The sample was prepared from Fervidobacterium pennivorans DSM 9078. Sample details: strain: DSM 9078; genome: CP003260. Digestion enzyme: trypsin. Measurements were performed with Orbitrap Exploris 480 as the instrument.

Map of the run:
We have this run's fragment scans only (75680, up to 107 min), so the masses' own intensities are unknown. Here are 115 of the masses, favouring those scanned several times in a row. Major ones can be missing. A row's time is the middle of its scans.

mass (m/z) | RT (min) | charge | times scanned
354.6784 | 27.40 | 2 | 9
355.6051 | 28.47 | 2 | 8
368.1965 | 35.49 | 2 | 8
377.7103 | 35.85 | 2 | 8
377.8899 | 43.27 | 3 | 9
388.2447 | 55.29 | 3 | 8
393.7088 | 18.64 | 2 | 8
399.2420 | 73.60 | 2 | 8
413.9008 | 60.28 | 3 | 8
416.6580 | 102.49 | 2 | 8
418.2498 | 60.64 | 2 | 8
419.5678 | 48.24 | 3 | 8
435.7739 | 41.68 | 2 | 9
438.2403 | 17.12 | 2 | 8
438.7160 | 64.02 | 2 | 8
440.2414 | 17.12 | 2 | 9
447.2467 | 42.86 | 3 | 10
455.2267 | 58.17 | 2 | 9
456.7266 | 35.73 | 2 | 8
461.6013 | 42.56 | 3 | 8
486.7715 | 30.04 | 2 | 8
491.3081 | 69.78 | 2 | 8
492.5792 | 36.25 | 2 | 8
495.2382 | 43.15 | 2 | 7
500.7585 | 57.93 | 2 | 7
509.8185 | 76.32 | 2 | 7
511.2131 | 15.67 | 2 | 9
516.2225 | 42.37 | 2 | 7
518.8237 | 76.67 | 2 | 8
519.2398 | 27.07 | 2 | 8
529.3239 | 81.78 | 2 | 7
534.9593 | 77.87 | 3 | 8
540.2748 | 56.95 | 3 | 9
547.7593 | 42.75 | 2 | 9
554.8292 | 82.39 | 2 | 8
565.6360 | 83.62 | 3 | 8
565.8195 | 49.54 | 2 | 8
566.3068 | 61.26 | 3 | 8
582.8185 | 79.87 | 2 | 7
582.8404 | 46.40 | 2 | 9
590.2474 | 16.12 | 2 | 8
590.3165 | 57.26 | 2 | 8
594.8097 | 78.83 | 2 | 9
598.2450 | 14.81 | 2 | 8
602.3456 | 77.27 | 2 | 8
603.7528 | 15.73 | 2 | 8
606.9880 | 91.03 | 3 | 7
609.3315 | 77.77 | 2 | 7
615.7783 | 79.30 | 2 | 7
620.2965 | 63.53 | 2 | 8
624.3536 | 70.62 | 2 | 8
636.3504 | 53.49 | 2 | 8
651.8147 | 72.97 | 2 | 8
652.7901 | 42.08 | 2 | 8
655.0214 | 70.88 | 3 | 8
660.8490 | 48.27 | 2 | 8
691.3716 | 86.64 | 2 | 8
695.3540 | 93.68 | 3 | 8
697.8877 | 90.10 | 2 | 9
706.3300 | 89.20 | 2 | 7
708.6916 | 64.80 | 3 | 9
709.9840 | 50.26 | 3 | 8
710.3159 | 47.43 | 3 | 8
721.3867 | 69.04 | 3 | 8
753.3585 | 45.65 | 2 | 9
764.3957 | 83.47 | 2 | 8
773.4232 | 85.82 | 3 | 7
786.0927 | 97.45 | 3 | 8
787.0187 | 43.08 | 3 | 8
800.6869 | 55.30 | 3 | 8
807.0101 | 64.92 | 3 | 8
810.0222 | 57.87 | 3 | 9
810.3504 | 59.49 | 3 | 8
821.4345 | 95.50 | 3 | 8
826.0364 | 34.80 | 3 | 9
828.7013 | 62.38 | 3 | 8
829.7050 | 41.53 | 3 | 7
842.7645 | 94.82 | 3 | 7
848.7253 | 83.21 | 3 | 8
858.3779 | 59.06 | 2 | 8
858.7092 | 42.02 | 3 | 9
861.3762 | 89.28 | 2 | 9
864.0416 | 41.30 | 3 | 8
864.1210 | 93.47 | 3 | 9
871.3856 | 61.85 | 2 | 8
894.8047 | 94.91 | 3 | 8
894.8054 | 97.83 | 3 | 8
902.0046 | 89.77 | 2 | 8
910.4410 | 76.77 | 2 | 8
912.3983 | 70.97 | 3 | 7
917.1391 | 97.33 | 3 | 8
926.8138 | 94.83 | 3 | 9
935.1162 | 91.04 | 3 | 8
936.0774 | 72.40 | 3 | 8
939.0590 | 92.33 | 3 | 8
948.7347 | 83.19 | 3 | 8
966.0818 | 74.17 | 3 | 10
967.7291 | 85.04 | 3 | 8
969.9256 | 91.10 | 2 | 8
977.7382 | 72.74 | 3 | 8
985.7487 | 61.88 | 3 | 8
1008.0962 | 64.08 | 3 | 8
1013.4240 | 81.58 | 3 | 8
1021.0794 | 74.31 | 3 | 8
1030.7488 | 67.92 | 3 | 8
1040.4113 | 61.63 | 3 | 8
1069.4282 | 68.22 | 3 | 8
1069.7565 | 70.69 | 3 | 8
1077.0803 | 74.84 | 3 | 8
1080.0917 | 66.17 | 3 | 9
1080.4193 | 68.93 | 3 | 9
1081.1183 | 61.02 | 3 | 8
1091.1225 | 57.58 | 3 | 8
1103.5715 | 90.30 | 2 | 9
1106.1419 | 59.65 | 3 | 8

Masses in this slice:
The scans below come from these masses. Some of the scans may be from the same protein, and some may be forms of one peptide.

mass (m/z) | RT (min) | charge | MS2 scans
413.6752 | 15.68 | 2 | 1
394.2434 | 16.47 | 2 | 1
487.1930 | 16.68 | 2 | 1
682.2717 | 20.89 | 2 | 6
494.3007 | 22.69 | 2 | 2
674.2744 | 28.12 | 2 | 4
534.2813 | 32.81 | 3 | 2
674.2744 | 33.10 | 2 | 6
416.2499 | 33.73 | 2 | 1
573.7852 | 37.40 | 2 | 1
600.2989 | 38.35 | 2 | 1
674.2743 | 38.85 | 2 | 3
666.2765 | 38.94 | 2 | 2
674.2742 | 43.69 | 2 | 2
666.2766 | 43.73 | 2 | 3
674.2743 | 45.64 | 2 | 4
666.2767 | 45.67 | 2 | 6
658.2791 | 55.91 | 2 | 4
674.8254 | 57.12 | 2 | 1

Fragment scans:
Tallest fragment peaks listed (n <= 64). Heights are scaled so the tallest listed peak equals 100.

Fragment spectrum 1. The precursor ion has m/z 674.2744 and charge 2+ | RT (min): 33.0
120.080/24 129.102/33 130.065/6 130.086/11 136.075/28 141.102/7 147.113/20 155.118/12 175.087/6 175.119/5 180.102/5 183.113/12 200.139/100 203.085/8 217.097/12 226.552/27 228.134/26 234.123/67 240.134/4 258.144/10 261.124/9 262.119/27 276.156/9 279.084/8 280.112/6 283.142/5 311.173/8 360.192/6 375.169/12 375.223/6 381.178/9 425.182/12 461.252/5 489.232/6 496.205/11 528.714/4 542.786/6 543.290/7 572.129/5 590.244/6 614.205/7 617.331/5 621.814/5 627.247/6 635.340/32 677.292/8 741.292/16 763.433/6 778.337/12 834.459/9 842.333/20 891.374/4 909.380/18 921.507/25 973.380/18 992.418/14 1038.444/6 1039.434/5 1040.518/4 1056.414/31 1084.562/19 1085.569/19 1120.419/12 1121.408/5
First choice: NIM[+15.9949]MTNMDM[+15.9949]SK
Certainty: firm, 98%
Competing matches: none
From: Flagellin (Ferpe_1849, H9UEF6)
Fragment matches:
129.102	y1-H2O
130.086	y1-NH3
147.113	y1
200.139	a2
228.134	b2
311.173	b3-CH4SO
375.169	b3
381.178	y3
496.205	y4
627.247	y5
677.292	y6-CH4SO
741.292	y6
778.337	y7-CH4SO
842.333	y7
909.380	y8-CH4SO
973.380	y8
1056.414	y9-CH4SO
1120.419	y9

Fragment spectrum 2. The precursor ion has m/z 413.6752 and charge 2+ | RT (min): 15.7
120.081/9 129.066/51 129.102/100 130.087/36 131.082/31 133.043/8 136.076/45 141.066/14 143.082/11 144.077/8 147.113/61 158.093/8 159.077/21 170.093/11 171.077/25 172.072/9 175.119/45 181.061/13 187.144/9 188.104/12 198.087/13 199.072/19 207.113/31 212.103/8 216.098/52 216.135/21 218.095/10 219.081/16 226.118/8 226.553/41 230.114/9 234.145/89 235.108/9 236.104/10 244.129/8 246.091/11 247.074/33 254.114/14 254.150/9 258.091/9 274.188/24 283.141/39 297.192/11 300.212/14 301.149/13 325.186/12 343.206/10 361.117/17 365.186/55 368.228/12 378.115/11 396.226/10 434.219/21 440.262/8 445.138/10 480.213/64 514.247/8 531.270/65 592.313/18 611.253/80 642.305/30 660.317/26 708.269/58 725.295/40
First choice: TNMDMSK
Certainty: firm, 99%
Competing matches: none
From: Flagellin (Ferpe_1849, H9UEF6)
Fragment matches:
129.102	y1-H2O
130.087	y1-NH3
147.113	y1
188.104	a2
198.087	b2-H2O
199.072	b2-NH3
216.098	b2
216.135	y2-H2O
234.145	y2
361.117	int. NMD
365.186	y3
378.115	int. MDM
445.138	b4-NH3
480.213	y4
611.253	y5
708.269	y6-NH3
725.295	y6

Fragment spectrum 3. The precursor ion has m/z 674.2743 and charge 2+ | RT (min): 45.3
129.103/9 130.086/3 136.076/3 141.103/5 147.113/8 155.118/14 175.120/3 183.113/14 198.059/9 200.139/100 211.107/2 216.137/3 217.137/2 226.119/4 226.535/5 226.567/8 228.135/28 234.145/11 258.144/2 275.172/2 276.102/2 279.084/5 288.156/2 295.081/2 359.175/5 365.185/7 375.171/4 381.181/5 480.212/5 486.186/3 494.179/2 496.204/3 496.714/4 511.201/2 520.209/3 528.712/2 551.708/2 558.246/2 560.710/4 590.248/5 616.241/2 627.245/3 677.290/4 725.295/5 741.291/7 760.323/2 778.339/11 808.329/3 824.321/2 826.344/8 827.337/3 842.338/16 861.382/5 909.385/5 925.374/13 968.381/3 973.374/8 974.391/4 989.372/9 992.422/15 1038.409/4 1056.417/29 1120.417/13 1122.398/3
The same precursor as scan 1, but 12 min later. A modification may sit on another residue here, which would move the fragments between the two sites. The peaks in common include that scan's b2, y1, y5, y6, y7 and y9.
First choice: NIMM[+15.9949]TNM[+15.9949]DMSK
Certainty: fair, 75%
Competing matches: NIMM[+15.9949]TNMDM[+15.9949]SK, speculative, 10%; NIM[+15.9949]MTNM[+15.9949]DMSK, speculative, 5%
The site of the modification is ambiguous.
From: Flagellin (Ferpe_1849, H9UEF6)
Fragment matches for the first candidate:
129.103	y1-H2O
130.086	y1-NH3
147.113	y1
200.139	a2
211.107	b2-NH3
216.137	y2-H2O
228.135	b2
234.145	y2
279.084	int. MM[+15.9949]
359.175	b3
365.185	y3
480.212	y4
486.186	y8-H2O++
528.712	y9-CH4SO++
551.708	y9-H2O++
560.710	y9++
627.245	y5
677.290	y6-CH4SO
741.291	y6
778.339	y7-CH4SO
824.321	y7-H2O
842.338	y7
925.374	y8-CH4SO
989.372	y8
1056.417	y9-CH4SO
1120.417	y9

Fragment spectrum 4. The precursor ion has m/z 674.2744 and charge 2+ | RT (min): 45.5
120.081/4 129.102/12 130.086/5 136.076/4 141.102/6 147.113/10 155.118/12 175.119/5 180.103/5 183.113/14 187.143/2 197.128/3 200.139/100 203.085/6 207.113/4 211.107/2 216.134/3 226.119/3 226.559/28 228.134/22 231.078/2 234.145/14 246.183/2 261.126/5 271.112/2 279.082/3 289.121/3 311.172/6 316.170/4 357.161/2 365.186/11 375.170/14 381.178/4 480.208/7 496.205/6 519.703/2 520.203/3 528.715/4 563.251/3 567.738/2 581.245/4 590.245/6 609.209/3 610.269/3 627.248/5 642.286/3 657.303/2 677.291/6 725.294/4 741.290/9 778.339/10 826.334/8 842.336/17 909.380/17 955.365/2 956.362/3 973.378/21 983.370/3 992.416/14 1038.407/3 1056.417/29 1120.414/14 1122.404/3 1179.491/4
The same precursor as scan 1, but 13 min later. A modification may sit on another residue here, which would move the fragments between the two sites. The peaks in common include that scan's b2, b3, y1, y5, y6, y7, y8 and y9.
First choice: NIM[+15.9949]MTNM[+15.9949]DMSK
Certainty: good, 90%
Competing matches: NIM[+15.9949]MTNMDM[+15.9949]SK, speculative, 10%
The site of the modification is ambiguous.
From: Flagellin (Ferpe_1849, H9UEF6)
Fragment matches for the first candidate:
129.102	y1-H2O
130.086	y1-NH3
147.113	y1
200.139	a2
211.107	b2-NH3
216.134	y2-H2O
228.134	b2
234.145	y2
261.126	int. IM[+15.9949]
279.082	int. M[+15.9949]M
311.172	b3-CH4SO
357.161	b3-H2O
365.186	y3
375.170	b3
480.208	y4
563.251	y5-CH4SO
627.248	y5
657.303	b6-CH4SO
677.291	y6-CH4SO
741.290	y6
778.339	y7-CH4SO
842.336	y7
909.380	y8-CH4SO
955.365	y8-H2O
973.378	y8
983.370	b8
1056.417	y9-CH4SO
1120.414	y9

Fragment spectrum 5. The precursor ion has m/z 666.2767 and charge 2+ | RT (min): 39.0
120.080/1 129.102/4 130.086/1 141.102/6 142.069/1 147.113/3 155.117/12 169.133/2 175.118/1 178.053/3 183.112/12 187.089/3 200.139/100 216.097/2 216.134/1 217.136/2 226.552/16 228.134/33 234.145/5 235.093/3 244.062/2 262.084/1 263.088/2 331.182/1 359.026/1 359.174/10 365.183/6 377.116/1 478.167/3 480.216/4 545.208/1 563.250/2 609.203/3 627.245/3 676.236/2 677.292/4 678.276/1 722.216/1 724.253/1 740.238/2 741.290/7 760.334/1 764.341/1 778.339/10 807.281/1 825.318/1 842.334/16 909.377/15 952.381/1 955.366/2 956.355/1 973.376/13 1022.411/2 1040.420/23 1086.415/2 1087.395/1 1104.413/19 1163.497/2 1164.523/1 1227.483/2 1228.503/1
Compared with scan 1, this peptide measures about 16.00 Da lighter. The peaks in common include that scan's b2, y1, y5, y6, y7 and y8. Moved by the same mass: that scan's b3 to 359.174, y3 to 365.183, y4 to 480.216, y9 to 1104.413.
First choice: NIMMTNM[+15.9949]DMSK
Certainty: firm, 99%
Competing matches: none
From: Flagellin (Ferpe_1849, H9UEF6)
Fragment matches:
129.102	y1-H2O
130.086	y1-NH3
147.113	y1
200.139	a2
216.097	int. TN
216.134	y2-H2O
228.134	b2
234.145	y2
235.093	int. MM-CO
262.084	int. NM[+15.9949]
263.088	int. MM
331.182	a3
359.174	b3
365.183	y3
480.216	y4
563.250	y5-CH4SO
627.245	y5
677.292	y6-CH4SO
724.253	y6-NH3
741.290	y6
778.339	y7-CH4SO
825.318	y7-NH3
842.334	y7
909.377	y8-CH4SO
955.366	y8-H2O
956.355	y8-NH3
973.376	y8
1040.420	y9-CH4SO
1086.415	y9-H2O
1087.395	y9-NH3
1104.413	y9

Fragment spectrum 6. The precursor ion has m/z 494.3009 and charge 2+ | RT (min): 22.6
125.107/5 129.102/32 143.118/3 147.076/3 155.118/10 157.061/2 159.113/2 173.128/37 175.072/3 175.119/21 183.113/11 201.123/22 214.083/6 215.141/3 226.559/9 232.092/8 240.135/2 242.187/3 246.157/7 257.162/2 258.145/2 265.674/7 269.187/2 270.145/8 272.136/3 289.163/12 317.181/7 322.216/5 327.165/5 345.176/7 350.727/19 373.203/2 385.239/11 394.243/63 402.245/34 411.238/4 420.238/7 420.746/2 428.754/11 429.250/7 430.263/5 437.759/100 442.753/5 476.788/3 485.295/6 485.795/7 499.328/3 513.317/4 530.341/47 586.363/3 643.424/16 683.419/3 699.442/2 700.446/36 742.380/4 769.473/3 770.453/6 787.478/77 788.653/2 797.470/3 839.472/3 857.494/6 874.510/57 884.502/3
First choice: LSSGLKINR
Certainty: firm, 99%
Competing matches: none
From: Flagellin (Ferpe_1849, H9UEF6)
Fragment matches:
147.076	int. SS-CO
157.061	int. SS-H2O
173.128	a2
175.072	int. SS
175.119	y1
183.113	b2-H2O
201.123	b2
214.083	int. SSG-H2O
232.092	int. SSG
240.135	int. SGL-H2O
242.187	int. LK
257.162	y4-NH3++
258.145	int. SGL
265.674	y4++
270.145	b3-H2O
272.136	y2-NH3
289.163	y2
317.181	a4
322.216	y5++
327.165	b4-H2O
345.176	b4
350.727	y6++
385.239	y7-H2O++
394.243	y7++
402.245	y3
428.754	y8-H2O++
429.250	y8-NH3++
437.759	y8++
485.295	precursor-H2O++
485.795	precursor-H2O++ iso1
513.317	y4-NH3
530.341	y4
643.424	y5
683.419	y6-NH3
699.442	b7
700.446	y6
769.473	y7-H2O
770.453	y7-NH3
787.478	y7
874.510	y8

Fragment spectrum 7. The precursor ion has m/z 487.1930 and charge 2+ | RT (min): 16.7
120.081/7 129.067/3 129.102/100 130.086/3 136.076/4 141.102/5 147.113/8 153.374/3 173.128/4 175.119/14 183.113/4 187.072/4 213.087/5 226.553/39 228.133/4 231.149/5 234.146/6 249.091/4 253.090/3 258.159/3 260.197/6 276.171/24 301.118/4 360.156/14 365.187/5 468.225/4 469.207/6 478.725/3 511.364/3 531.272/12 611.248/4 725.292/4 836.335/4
Against scan 5, this peptide measures about 358.17 Da lighter. Recurring here: scan 5's y1, y2 and y3.
First choice: M[+15.9949]TNMDMSK
Certainty: good, 90%
Competing matches: none
From: Flagellin (Ferpe_1849, H9UEF6)
Fragment matches:
129.102	y1-H2O
130.086	y1-NH3
147.113	y1
234.146	y2
249.091	b2
365.187	y3
611.248	y5
725.292	y6

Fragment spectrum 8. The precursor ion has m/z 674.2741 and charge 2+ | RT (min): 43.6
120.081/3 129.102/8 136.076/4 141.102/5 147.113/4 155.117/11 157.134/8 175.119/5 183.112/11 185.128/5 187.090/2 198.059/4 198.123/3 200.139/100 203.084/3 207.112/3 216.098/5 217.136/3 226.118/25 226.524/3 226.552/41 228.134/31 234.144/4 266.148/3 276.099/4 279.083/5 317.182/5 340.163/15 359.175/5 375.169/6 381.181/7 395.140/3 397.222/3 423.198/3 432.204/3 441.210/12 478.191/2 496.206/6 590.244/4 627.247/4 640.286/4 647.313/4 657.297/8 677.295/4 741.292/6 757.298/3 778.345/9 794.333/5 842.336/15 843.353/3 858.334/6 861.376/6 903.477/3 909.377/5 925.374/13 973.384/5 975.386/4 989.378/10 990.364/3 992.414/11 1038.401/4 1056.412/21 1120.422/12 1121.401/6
Same precursor as scan 1, but 11 min later. A modification may sit on another residue here, which would move the fragments between the two sites. The peaks in common include that scan's b2, y1, y3, y4, y5, y6, y7 and y9.
First choice: NIMM[+15.9949]TNMDM[+15.9949]SK
Certainty: fair, 65%
Competing matches: NIM[+15.9949]MTNMDM[+15.9949]SK, speculative, 30%
The site of the modification is ambiguous.
From: Flagellin (Ferpe_1849, H9UEF6)
Fragment matches for the first candidate:
129.102	y1-H2O
147.113	y1
200.139	a2
228.134	b2
234.144	y2
317.182	y3-CH4SO
359.175	b3
381.181	y3
478.191	y4-H2O
496.206	y4
627.247	y5
677.295	y6-CH4SO
741.292	y6
778.345	y7-CH4SO
842.336	y7
925.374	y8-CH4SO
989.378	y8
1056.412	y9-CH4SO
1120.422	y9

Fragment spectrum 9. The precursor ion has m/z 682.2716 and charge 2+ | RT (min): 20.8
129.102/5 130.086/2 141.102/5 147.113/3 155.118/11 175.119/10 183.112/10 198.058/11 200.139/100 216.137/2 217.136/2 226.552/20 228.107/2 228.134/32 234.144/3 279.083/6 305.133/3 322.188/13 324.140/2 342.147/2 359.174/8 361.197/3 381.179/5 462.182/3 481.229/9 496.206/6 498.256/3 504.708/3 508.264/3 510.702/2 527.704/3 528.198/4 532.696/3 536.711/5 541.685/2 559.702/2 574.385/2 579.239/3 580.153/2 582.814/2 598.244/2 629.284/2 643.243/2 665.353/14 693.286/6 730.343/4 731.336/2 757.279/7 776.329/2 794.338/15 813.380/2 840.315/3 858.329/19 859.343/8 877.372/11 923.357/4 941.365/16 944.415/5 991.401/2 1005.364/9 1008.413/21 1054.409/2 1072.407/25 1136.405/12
First choice: NIMM[+15.9949]TNM[+31.9898]DMSK
Certainty: tentative, 45%
Competing matches: NIMM[+15.9949]TNMDM[+31.9898]SK, tentative, 40%
The site of the modification is ambiguous.
From: Flagellin (Ferpe_1849, H9UEF6)
Fragment matches for the first candidate:
129.102	y1-H2O
130.086	y1-NH3
147.113	y1
200.139	a2
216.137	y2-H2O
228.134	b2
234.144	y2
279.083	int. MM[+15.9949]
342.147	b3-NH3
359.174	b3
559.702	y9-H2O++
643.243	y5
757.279	y6
840.315	y7-H2O
858.329	y7
941.365	y8-CH4SO
1005.364	y8
1072.407	y9-CH4SO
1136.405	y9

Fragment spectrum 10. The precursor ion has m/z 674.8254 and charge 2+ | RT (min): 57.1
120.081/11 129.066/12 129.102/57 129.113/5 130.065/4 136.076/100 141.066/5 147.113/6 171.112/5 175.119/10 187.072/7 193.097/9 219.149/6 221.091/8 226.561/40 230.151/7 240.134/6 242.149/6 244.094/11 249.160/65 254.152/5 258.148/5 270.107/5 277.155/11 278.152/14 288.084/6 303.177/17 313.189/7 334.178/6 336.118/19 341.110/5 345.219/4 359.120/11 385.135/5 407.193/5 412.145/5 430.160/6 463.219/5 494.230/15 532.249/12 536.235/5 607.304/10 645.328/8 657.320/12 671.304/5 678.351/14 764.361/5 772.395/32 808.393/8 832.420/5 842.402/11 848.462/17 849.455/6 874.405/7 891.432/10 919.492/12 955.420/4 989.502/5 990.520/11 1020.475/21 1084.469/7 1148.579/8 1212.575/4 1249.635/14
First choice: AGDDAAGLAISEKM
Certainty: firm, 99%
Competing matches: none
From: Flagellin (Ferpe_1849, H9UEF6)
Fragment matches:
129.066	b2
244.094	b3
278.152	y2
341.110	b4-H2O
359.120	b4
407.193	y3
412.145	b5-H2O
430.160	b5
494.230	y4
607.304	y5
671.304	b8
678.351	y6
848.462	y8
919.492	y9
990.520	y10

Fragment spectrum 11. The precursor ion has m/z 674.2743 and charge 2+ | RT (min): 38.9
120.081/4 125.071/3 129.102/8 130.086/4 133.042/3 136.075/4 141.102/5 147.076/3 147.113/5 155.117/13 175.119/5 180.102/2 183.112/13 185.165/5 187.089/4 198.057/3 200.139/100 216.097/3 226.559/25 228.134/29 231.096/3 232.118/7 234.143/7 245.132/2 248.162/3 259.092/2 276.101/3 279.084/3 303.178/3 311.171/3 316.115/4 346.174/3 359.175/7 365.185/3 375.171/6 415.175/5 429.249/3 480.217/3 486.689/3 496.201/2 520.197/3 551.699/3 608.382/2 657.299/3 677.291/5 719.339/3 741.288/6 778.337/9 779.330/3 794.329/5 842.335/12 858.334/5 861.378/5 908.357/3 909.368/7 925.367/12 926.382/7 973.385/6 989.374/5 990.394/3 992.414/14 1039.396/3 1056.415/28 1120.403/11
The same precursor as scan 1, but 6 min later. A modification may sit on another residue here, which would move the fragments between the two sites. The peaks in common include scan 1's b2, y1, y6, y7 and y9.
First choice: NIMM[+15.9949]TNM[+15.9949]DMSK
Certainty: fair, 80%
Competing matches: NIM[+15.9949]MTNM[+15.9949]DMSK, speculative, 15%
The site of the modification is ambiguous.
From: Flagellin (Ferpe_1849, H9UEF6)
Fragment matches for the first candidate:
129.102	y1-H2O
130.086	y1-NH3
147.113	y1
200.139	a2
216.097	int. TN
228.134	b2
234.143	y2
245.132	int. IM
279.084	int. MM[+15.9949]
359.175	b3
365.185	y3
480.217	y4
551.699	y9-H2O++
657.299	b6-CH4SO
677.291	y6-CH4SO
741.288	y6
778.337	y7-CH4SO
842.335	y7
989.374	y8
1056.415	y9-CH4SO
1120.403	y9

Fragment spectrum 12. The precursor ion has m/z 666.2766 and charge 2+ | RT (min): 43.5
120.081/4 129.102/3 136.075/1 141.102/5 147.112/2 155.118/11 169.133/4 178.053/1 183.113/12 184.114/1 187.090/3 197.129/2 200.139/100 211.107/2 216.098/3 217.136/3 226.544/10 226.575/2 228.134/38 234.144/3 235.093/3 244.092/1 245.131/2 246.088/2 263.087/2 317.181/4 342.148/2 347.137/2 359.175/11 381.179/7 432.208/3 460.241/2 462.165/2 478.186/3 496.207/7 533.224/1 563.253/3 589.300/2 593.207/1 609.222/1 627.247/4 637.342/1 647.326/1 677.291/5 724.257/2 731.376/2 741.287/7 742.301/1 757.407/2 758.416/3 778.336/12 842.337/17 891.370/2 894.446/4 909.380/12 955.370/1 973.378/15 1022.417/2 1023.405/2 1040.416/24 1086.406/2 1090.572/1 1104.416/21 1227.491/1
The same precursor as scan 5, but 5 min later. A modification may sit on another residue here, which would move the fragments between the two sites. Shared peaks include scan 5's b3, y1, y2, y5, y6, y7, y8 and y9.
First choice: NIMMTNMDM[+15.9949]SK
Certainty: firm, 99%
Competing matches: none
From: Flagellin (Ferpe_1849, H9UEF6)
Fragment matches:
129.102	y1-H2O
147.112	y1
200.139	a2
211.107	b2-NH3
216.098	int. TN
217.136	int. IM-CO
228.134	b2
234.144	y2
235.093	int. MM-CO
245.131	int. IM
246.088	int. NM
263.087	int. MM
317.181	y3-CH4SO
342.148	b3-NH3
347.137	int. MTN
359.175	b3
381.179	y3
432.208	y4-CH4SO
462.165	int. TNMD
478.186	y8-H2O++
496.207	y4
563.253	y5-CH4SO
627.247	y5
677.291	y6-CH4SO
724.257	y6-NH3
741.287	y6
778.336	y7-CH4SO
842.337	y7
909.380	y8-CH4SO
955.370	y8-H2O
973.378	y8
1040.416	y9-CH4SO
1086.406	y9-H2O
1104.416	y9

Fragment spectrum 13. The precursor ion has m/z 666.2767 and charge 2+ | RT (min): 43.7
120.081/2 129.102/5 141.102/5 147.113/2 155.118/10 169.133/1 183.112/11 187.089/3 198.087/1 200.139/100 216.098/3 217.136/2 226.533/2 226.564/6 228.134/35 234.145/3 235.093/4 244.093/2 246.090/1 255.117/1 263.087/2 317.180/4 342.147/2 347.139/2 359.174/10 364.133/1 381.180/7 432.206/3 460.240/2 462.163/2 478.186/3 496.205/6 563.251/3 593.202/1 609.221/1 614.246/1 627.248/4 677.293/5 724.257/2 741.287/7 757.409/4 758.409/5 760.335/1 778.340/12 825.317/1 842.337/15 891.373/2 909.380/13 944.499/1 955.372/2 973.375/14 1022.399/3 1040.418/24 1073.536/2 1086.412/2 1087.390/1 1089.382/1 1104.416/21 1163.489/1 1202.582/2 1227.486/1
The same precursor as scan 5, but 5 min later. A modification may sit on another residue here, which would move the fragments between the two sites. Shared peaks include scan 5's b3, y1, y2, y5, y6, y7, y8 and y9.
First choice: NIMMTNMDM[+15.9949]SK
Certainty: firm, 99%
Competing matches: none
From: Flagellin (Ferpe_1849, H9UEF6)
Fragment matches:
129.102	y1-H2O
147.113	y1
198.087	int. TN-H2O
200.139	a2
216.098	int. TN
228.134	b2
234.145	y2
235.093	int. MM-CO
246.090	int. NM
263.087	int. MM
317.180	y3-CH4SO
342.147	b3-NH3
347.139	int. MTN
359.174	b3
364.133	int. MMT
381.180	y3
432.206	y4-CH4SO
462.163	int. TNMD
478.186	y8-H2O++
496.205	y4
563.251	y5-CH4SO
627.248	y5
677.293	y6-CH4SO
724.257	y6-NH3
741.287	y6
778.340	y7-CH4SO
825.317	y7-NH3
842.337	y7
909.380	y8-CH4SO
955.372	y8-H2O
973.375	y8
1040.418	y9-CH4SO
1086.412	y9-H2O
1087.390	y9-NH3
1104.416	y9

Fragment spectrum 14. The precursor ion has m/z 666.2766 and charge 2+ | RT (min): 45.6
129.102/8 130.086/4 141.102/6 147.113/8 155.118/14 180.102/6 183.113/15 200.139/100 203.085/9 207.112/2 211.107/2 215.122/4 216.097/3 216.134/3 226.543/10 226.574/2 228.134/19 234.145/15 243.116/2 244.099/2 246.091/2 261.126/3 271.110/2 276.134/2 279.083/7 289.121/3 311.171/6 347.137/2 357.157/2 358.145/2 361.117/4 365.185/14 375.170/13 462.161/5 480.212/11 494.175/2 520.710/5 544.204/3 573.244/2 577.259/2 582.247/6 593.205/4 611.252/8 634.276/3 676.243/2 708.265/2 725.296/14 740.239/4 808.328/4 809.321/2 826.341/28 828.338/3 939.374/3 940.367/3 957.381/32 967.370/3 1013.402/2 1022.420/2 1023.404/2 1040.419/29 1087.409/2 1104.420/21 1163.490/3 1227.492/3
The same precursor as scan 12, but 2 min later. A modification may sit on another residue here, which would move the fragments between the two sites. Recurring here: scan 12's b2, y1, y2 and y9.
First choice: NIM[+15.9949]MTNMDMSK
Certainty: firm, 99%
Competing matches: none
From: Flagellin (Ferpe_1849, H9UEF6)
Fragment matches:
129.102	y1-H2O
130.086	y1-NH3
147.113	y1
200.139	a2
211.107	b2-NH3
216.097	int. TN
216.134	y2-H2O
228.134	b2
234.145	y2
246.091	int. NM
261.126	int. IM[+15.9949]
279.083	int. M[+15.9949]M
311.171	b3-CH4SO
347.137	int. MTN
357.157	b3-H2O
358.145	b3-NH3
361.117	int. NMD
365.185	y3
375.170	b3
480.212	y4
494.175	int. M[+15.9949]MTN
544.204	y9-NH3++
611.252	y5
634.276	precursor-CH4SO++
708.265	y6-NH3
725.296	y6
808.328	y7-H2O
809.321	y7-NH3
826.341	y7
939.374	y8-H2O
957.381	y8
967.370	b8
1040.419	y9-CH4SO
1104.420	y9

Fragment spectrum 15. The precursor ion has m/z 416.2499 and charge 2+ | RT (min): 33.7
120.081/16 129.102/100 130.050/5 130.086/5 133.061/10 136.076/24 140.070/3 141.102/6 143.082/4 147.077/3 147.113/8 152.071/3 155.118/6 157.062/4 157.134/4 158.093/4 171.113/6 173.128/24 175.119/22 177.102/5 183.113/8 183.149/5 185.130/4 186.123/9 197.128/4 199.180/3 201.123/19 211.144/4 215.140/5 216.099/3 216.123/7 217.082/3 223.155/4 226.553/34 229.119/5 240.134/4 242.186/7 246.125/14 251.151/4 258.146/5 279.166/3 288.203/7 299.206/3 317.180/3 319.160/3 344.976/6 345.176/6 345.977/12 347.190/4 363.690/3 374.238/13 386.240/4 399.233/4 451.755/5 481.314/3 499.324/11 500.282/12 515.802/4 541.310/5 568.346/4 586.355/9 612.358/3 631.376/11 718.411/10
Relative to scan 6, this peptide measures about 156.10 Da lighter. Shared peaks include scan 6's b2 and b4. Shifted by that mass: scan 6's y2 to 133.061 (y1 here), y4 to 374.238 (y3 here), y7 to 631.376 (y6 here), y8 to 718.411 (y7 here).
First choice: LSSGLKIN
Certainty: firm, 99%
Competing matches: none
From: Flagellin (Ferpe_1849, H9UEF6)
Fragment matches:
133.061	y1
173.128	a2
183.113	b2-H2O
201.123	b2
229.119	y2-NH3
240.134	int. SGL-H2O
258.146	int. SGL
299.206	int. GLK
317.180	a4
345.176	b4
374.238	y3
386.240	int. SGLK
568.346	b6-H2O
586.355	b6
631.376	y6
718.411	y7

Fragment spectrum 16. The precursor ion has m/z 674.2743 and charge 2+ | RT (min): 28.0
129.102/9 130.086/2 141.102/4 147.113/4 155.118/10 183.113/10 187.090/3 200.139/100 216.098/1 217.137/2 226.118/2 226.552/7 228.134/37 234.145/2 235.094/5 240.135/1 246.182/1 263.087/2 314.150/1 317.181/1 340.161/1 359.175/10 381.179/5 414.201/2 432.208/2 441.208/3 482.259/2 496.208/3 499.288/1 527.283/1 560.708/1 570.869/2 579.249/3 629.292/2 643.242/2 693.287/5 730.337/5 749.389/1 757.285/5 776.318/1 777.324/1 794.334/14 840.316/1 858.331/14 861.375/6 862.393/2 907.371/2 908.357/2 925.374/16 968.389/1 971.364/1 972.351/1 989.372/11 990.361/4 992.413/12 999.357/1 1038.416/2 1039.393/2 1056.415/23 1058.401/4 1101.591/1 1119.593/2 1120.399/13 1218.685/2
Same precursor as scan 1, but 5 min earlier. A modification may sit on another residue here, which would move the fragments between the two sites. Recurring here: that scan's b2, y1, y3 and y4.
First choice: NIMMTNM[+15.9949]DM[+15.9949]SK
Certainty: firm, 99%
Competing matches: none
From: Flagellin (Ferpe_1849, H9UEF6)
Fragment matches:
129.102	y1-H2O
130.086	y1-NH3
147.113	y1
200.139	a2
216.098	int. TN
228.134	b2
234.145	y2
235.094	int. MM-CO
263.087	int. MM
317.181	y3-CH4SO
359.175	b3
381.179	y3
432.208	y4-CH4SO
496.208	y4
560.708	y9++
643.242	y5
693.287	y6-CH4SO
757.285	y6
794.334	y7-CH4SO
840.316	y7-H2O
858.331	y7
925.374	y8-CH4SO
971.364	y8-H2O
972.351	y8-NH3
989.372	y8
1056.415	y9-CH4SO

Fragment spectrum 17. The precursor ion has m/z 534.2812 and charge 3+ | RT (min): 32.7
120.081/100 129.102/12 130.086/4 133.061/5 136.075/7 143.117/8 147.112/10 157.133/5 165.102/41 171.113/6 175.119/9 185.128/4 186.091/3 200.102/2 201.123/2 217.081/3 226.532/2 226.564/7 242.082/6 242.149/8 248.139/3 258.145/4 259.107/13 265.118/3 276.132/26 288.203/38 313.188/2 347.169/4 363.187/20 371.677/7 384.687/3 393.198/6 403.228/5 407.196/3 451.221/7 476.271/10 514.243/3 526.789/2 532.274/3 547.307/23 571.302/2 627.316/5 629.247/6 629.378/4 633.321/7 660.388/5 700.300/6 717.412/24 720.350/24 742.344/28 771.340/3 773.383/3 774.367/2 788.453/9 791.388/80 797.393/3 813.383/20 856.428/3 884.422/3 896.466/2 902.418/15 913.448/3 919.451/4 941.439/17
First choice: INRAGDDAAGLAISEK
Certainty: firm, 99%
Competing matches: none
From: Flagellin (Ferpe_1849, H9UEF6)
Fragment matches:
129.102	y1-H2O
130.086	y1-NH3
147.112	y1
200.102	int. AAG
242.149	int. AGL
248.139	b5-NH3++
258.145	y2-H2O
313.188	int. AAGL
363.187	y3
371.677	b7++
407.196	b8++
476.271	y4
547.307	y5
627.316	b6
660.388	y6
717.412	y7
742.344	b7
788.453	y8
813.383	b8
856.428	a9
884.422	b9
913.448	a10
941.439	b10
Likely co-fragmented peptide: FQASTEDLR [z=2] - y1 175.119, b2 276.132, y2 288.203, b3 347.169, y3 403.228, y4 532.274, y5 633.321, y6 720.350, y7 791.388, y8 919.451

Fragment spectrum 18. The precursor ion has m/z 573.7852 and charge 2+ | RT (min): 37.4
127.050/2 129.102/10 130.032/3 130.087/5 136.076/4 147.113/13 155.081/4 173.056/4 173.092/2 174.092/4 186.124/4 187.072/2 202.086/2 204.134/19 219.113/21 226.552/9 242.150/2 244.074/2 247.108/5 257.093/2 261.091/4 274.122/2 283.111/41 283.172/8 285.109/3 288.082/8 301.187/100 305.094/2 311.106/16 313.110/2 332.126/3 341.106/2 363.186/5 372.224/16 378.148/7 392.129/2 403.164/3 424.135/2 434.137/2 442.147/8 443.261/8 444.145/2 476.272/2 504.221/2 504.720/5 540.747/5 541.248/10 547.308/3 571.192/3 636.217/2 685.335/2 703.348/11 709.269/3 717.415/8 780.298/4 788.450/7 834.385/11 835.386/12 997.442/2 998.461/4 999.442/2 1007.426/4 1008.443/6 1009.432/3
Against scan 10, the neutral mass is about 202.08 Da lighter. Moved by the same mass: scan 10's y6 to 476.272 (y4 here), y9 to 717.415 (y7 here), y10 to 788.450 (y8 here).
First choice: GDDAAGLAISEK
Certainty: good, 90%
Competing matches: none
From: Flagellin (Ferpe_1849, H9UEF6)
Fragment matches:
129.102	y1-H2O
130.087	y1-NH3
147.113	y1
173.056	b2
288.082	b3
341.106	b4-H2O
363.186	y3
476.272	y4
547.308	y5
717.415	y7
788.450	y8

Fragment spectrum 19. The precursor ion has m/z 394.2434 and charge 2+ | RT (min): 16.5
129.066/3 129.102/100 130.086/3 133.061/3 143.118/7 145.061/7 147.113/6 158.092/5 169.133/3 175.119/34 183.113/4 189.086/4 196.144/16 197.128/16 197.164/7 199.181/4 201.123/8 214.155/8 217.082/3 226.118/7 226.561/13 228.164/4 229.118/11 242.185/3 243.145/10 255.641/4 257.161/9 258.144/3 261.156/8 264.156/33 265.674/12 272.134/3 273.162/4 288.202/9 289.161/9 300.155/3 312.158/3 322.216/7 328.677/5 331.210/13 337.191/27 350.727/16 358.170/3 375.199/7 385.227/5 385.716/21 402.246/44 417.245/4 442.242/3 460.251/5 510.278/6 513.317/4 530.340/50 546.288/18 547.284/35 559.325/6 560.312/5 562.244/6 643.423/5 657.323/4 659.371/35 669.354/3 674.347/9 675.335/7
Compared with scan 6, this peptide measures about 200.12 Da lighter. The peaks in common include scan 6's y1, y2, y3, y4, y4++, y5, y5++ and y6++. Moved by the same mass: scan 6's b4 to 145.061 (b2 here).
First choice: SGLKINR
Certainty: firm, 99%
Competing matches: none
From: Flagellin (Ferpe_1849, H9UEF6)
Fragment matches:
145.061	b2
158.092	y1-NH3
175.119	y1
257.161	y4-NH3++
258.144	b3
265.674	y4++
272.134	y2-NH3
289.161	y2
322.216	y5++
350.727	y6++
402.246	y3
513.317	y4-NH3
530.340	y4
643.423	y5

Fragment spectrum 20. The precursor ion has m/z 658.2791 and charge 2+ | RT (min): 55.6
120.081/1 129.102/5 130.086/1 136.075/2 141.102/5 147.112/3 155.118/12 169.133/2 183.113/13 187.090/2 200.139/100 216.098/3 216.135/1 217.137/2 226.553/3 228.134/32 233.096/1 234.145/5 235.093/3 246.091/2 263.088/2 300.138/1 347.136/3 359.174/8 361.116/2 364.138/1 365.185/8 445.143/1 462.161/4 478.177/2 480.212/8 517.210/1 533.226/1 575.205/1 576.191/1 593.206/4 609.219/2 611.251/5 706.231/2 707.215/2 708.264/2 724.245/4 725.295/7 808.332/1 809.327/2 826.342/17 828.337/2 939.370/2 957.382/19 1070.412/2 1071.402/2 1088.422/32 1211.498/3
Relative to scan 12, this peptide measures about 16.00 Da lighter. The peaks in common include that scan's b2, b3, y1 and y2. Shifted by that mass: that scan's y3 to 365.185, y4 to 480.212, y5 to 611.251, y6 to 725.295, y7 to 826.342.
First choice: NIMMTNMDMSK
Certainty: firm, 99%
Competing matches: none
From: Flagellin (Ferpe_1849, H9UEF6)
Fragment matches:
129.102	y1-H2O
130.086	y1-NH3
147.112	y1
200.139	a2
216.098	int. TN
216.135	y2-H2O
228.134	b2
233.096	int. MT
234.145	y2
235.093	int. MM-CO
246.091	int. NM
263.088	int. MM
347.136	int. MTN
359.174	b3
361.116	int. NMD
364.138	int. MMT
365.185	y3
462.161	int. TNMD
478.177	int. MMTN
480.212	y4
611.251	y5
708.264	y6-NH3
725.295	y6
808.332	y7-H2O
826.342	y7
939.370	y8-H2O
957.382	y8
1070.412	y9-H2O
1071.402	y9-NH3
1088.422	y9

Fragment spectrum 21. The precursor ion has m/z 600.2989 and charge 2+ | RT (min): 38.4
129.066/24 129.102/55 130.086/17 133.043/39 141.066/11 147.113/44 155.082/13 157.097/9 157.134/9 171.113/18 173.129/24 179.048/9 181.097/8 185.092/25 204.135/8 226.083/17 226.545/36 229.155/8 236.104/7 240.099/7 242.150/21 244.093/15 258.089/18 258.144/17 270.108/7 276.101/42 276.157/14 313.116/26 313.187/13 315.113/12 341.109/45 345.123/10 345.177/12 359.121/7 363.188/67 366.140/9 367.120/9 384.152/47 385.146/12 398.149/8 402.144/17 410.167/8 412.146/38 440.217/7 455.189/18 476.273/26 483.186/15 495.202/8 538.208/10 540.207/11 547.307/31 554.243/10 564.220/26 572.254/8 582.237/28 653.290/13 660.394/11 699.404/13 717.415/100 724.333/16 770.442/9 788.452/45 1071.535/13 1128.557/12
First choice: no confident match

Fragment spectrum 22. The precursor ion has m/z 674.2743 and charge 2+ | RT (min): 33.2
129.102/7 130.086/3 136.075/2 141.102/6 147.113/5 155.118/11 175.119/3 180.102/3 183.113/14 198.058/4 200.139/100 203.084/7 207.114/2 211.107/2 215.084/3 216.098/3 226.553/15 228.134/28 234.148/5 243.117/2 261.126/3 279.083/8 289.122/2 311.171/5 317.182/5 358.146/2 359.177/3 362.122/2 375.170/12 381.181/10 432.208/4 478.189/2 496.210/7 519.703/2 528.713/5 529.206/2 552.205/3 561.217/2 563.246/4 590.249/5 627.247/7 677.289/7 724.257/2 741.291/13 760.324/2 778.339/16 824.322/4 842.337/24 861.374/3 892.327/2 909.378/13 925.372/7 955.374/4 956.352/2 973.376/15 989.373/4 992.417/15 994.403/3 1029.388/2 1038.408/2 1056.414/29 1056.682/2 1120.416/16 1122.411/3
The same precursor as scan 16, but 5 min later. A modification may sit on another residue here, which would move the fragments between the two sites. Recurring here: scan 16's b2, y1, y2, y3 and y4.
First choice: NIM[+15.9949]MTNMDM[+15.9949]SK
Certainty: firm, 99%
Competing matches: none
From: Flagellin (Ferpe_1849, H9UEF6)
Fragment matches:
129.102	y1-H2O
130.086	y1-NH3
147.113	y1
200.139	a2
211.107	b2-NH3
216.098	int. TN
228.134	b2
234.148	y2
261.126	int. IM[+15.9949]
279.083	int. M[+15.9949]M
311.171	b3-CH4SO
317.182	y3-CH4SO
358.146	b3-NH3
375.170	b3
381.181	y3
432.208	y4-CH4SO
496.210	y4
552.205	y9-NH3++
563.246	y5-CH4SO
627.247	y5
677.289	y6-CH4SO
724.257	y6-NH3
741.291	y6
778.339	y7-CH4SO
824.322	y7-H2O
842.337	y7
909.378	y8-CH4SO
955.374	y8-H2O
956.352	y8-NH3
973.376	y8
1056.414	y9-CH4SO
1120.416	y9

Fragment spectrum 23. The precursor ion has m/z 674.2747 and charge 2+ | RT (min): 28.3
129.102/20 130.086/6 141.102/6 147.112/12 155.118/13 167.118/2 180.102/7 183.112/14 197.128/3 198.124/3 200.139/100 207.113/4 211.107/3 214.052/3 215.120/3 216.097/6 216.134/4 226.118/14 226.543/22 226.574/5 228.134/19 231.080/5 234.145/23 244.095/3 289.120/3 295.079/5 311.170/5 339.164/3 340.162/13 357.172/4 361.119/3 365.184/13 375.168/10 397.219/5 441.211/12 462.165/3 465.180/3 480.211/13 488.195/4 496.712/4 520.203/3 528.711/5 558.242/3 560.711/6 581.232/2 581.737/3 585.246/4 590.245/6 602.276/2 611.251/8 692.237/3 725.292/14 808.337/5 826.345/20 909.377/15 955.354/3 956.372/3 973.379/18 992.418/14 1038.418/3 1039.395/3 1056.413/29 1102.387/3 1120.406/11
The same precursor as scan 1, but 5 min earlier. A modification may sit on another residue here, which would move the fragments between the two sites. Recurring here: that scan's b2, b3, y1, y8 and y9.
First choice: NIM[+15.9949]M[+15.9949]TNMDMSK
Certainty: firm, 99%
Competing matches: none
From: Flagellin (Ferpe_1849, H9UEF6)
Fragment matches:
129.102	y1-H2O
130.086	y1-NH3
147.112	y1
200.139	a2
211.107	b2-NH3
216.097	int. TN
216.134	y2-H2O
228.134	b2
234.145	y2
295.079	int. M[+15.9949]M[+15.9949]
311.170	b3-CH4SO
361.119	int. NMD
365.184	y3
375.168	b3
462.165	int. TNMD
480.211	y4
528.711	y9-CH4SO++
560.711	y9++
611.251	y5
725.292	y6
808.337	y7-H2O
826.345	y7
909.377	y8-CH4SO
955.354	y8-H2O
973.379	y8
1056.413	y9-CH4SO
1102.387	y9-H2O
1120.406	y9

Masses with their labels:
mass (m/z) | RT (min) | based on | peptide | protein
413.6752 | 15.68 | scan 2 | TNMDMSK | Flagellin (H9UEF6)
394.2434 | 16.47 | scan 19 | SGLKINR | Flagellin (H9UEF6)
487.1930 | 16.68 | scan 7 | M[+15.9949]TNMDMSK | Flagellin (H9UEF6)
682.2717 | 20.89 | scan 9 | NIMM[+15.9949]TNM[+31.9898]DMSK (site uncertain) | Flagellin (H9UEF6)
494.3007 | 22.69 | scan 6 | LSSGLKINR | Flagellin (H9UEF6)
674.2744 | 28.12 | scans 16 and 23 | NIM[+15.9949]M[+15.9949]TNMDMSK | Flagellin (H9UEF6)
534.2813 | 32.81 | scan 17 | INRAGDDAAGLAISEK | Flagellin (H9UEF6)
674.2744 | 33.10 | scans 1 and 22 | NIM[+15.9949]MTNMDM[+15.9949]SK | Flagellin (H9UEF6)
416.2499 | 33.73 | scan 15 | LSSGLKIN | Flagellin (H9UEF6)
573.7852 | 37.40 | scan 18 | GDDAAGLAISEK | Flagellin (H9UEF6)
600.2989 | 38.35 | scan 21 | unlabelled | -
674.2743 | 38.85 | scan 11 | NIMM[+15.9949]TNM[+15.9949]DMSK (site uncertain) | Flagellin (H9UEF6)
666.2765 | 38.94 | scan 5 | NIMMTNM[+15.9949]DMSK | Flagellin (H9UEF6)
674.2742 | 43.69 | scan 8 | NIMM[+15.9949]TNMDM[+15.9949]SK (site uncertain) | Flagellin (H9UEF6)
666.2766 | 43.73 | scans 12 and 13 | NIMMTNMDM[+15.9949]SK | Flagellin (H9UEF6)
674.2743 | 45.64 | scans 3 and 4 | NIM[+15.9949]MTNM[+15.9949]DMSK (site uncertain) | Flagellin (H9UEF6)
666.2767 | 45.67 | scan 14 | NIM[+15.9949]MTNMDMSK | Flagellin (H9UEF6)
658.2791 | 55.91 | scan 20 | NIMMTNMDMSK | Flagellin (H9UEF6)
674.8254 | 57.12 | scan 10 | AGDDAAGLAISEKM | Flagellin (H9UEF6)

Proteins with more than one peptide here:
- Scans 1, 2, 3, 4, 5, 6, 7, 8, 9, 10, 11, 12, 13, 14, 15, 16, 17, 18, 19, 20, 22 and 23: 9 peptides of Flagellin (Ferpe_1849, H9UEF6). These scans cover residues 15-25 and 30-52 of its 388 residues.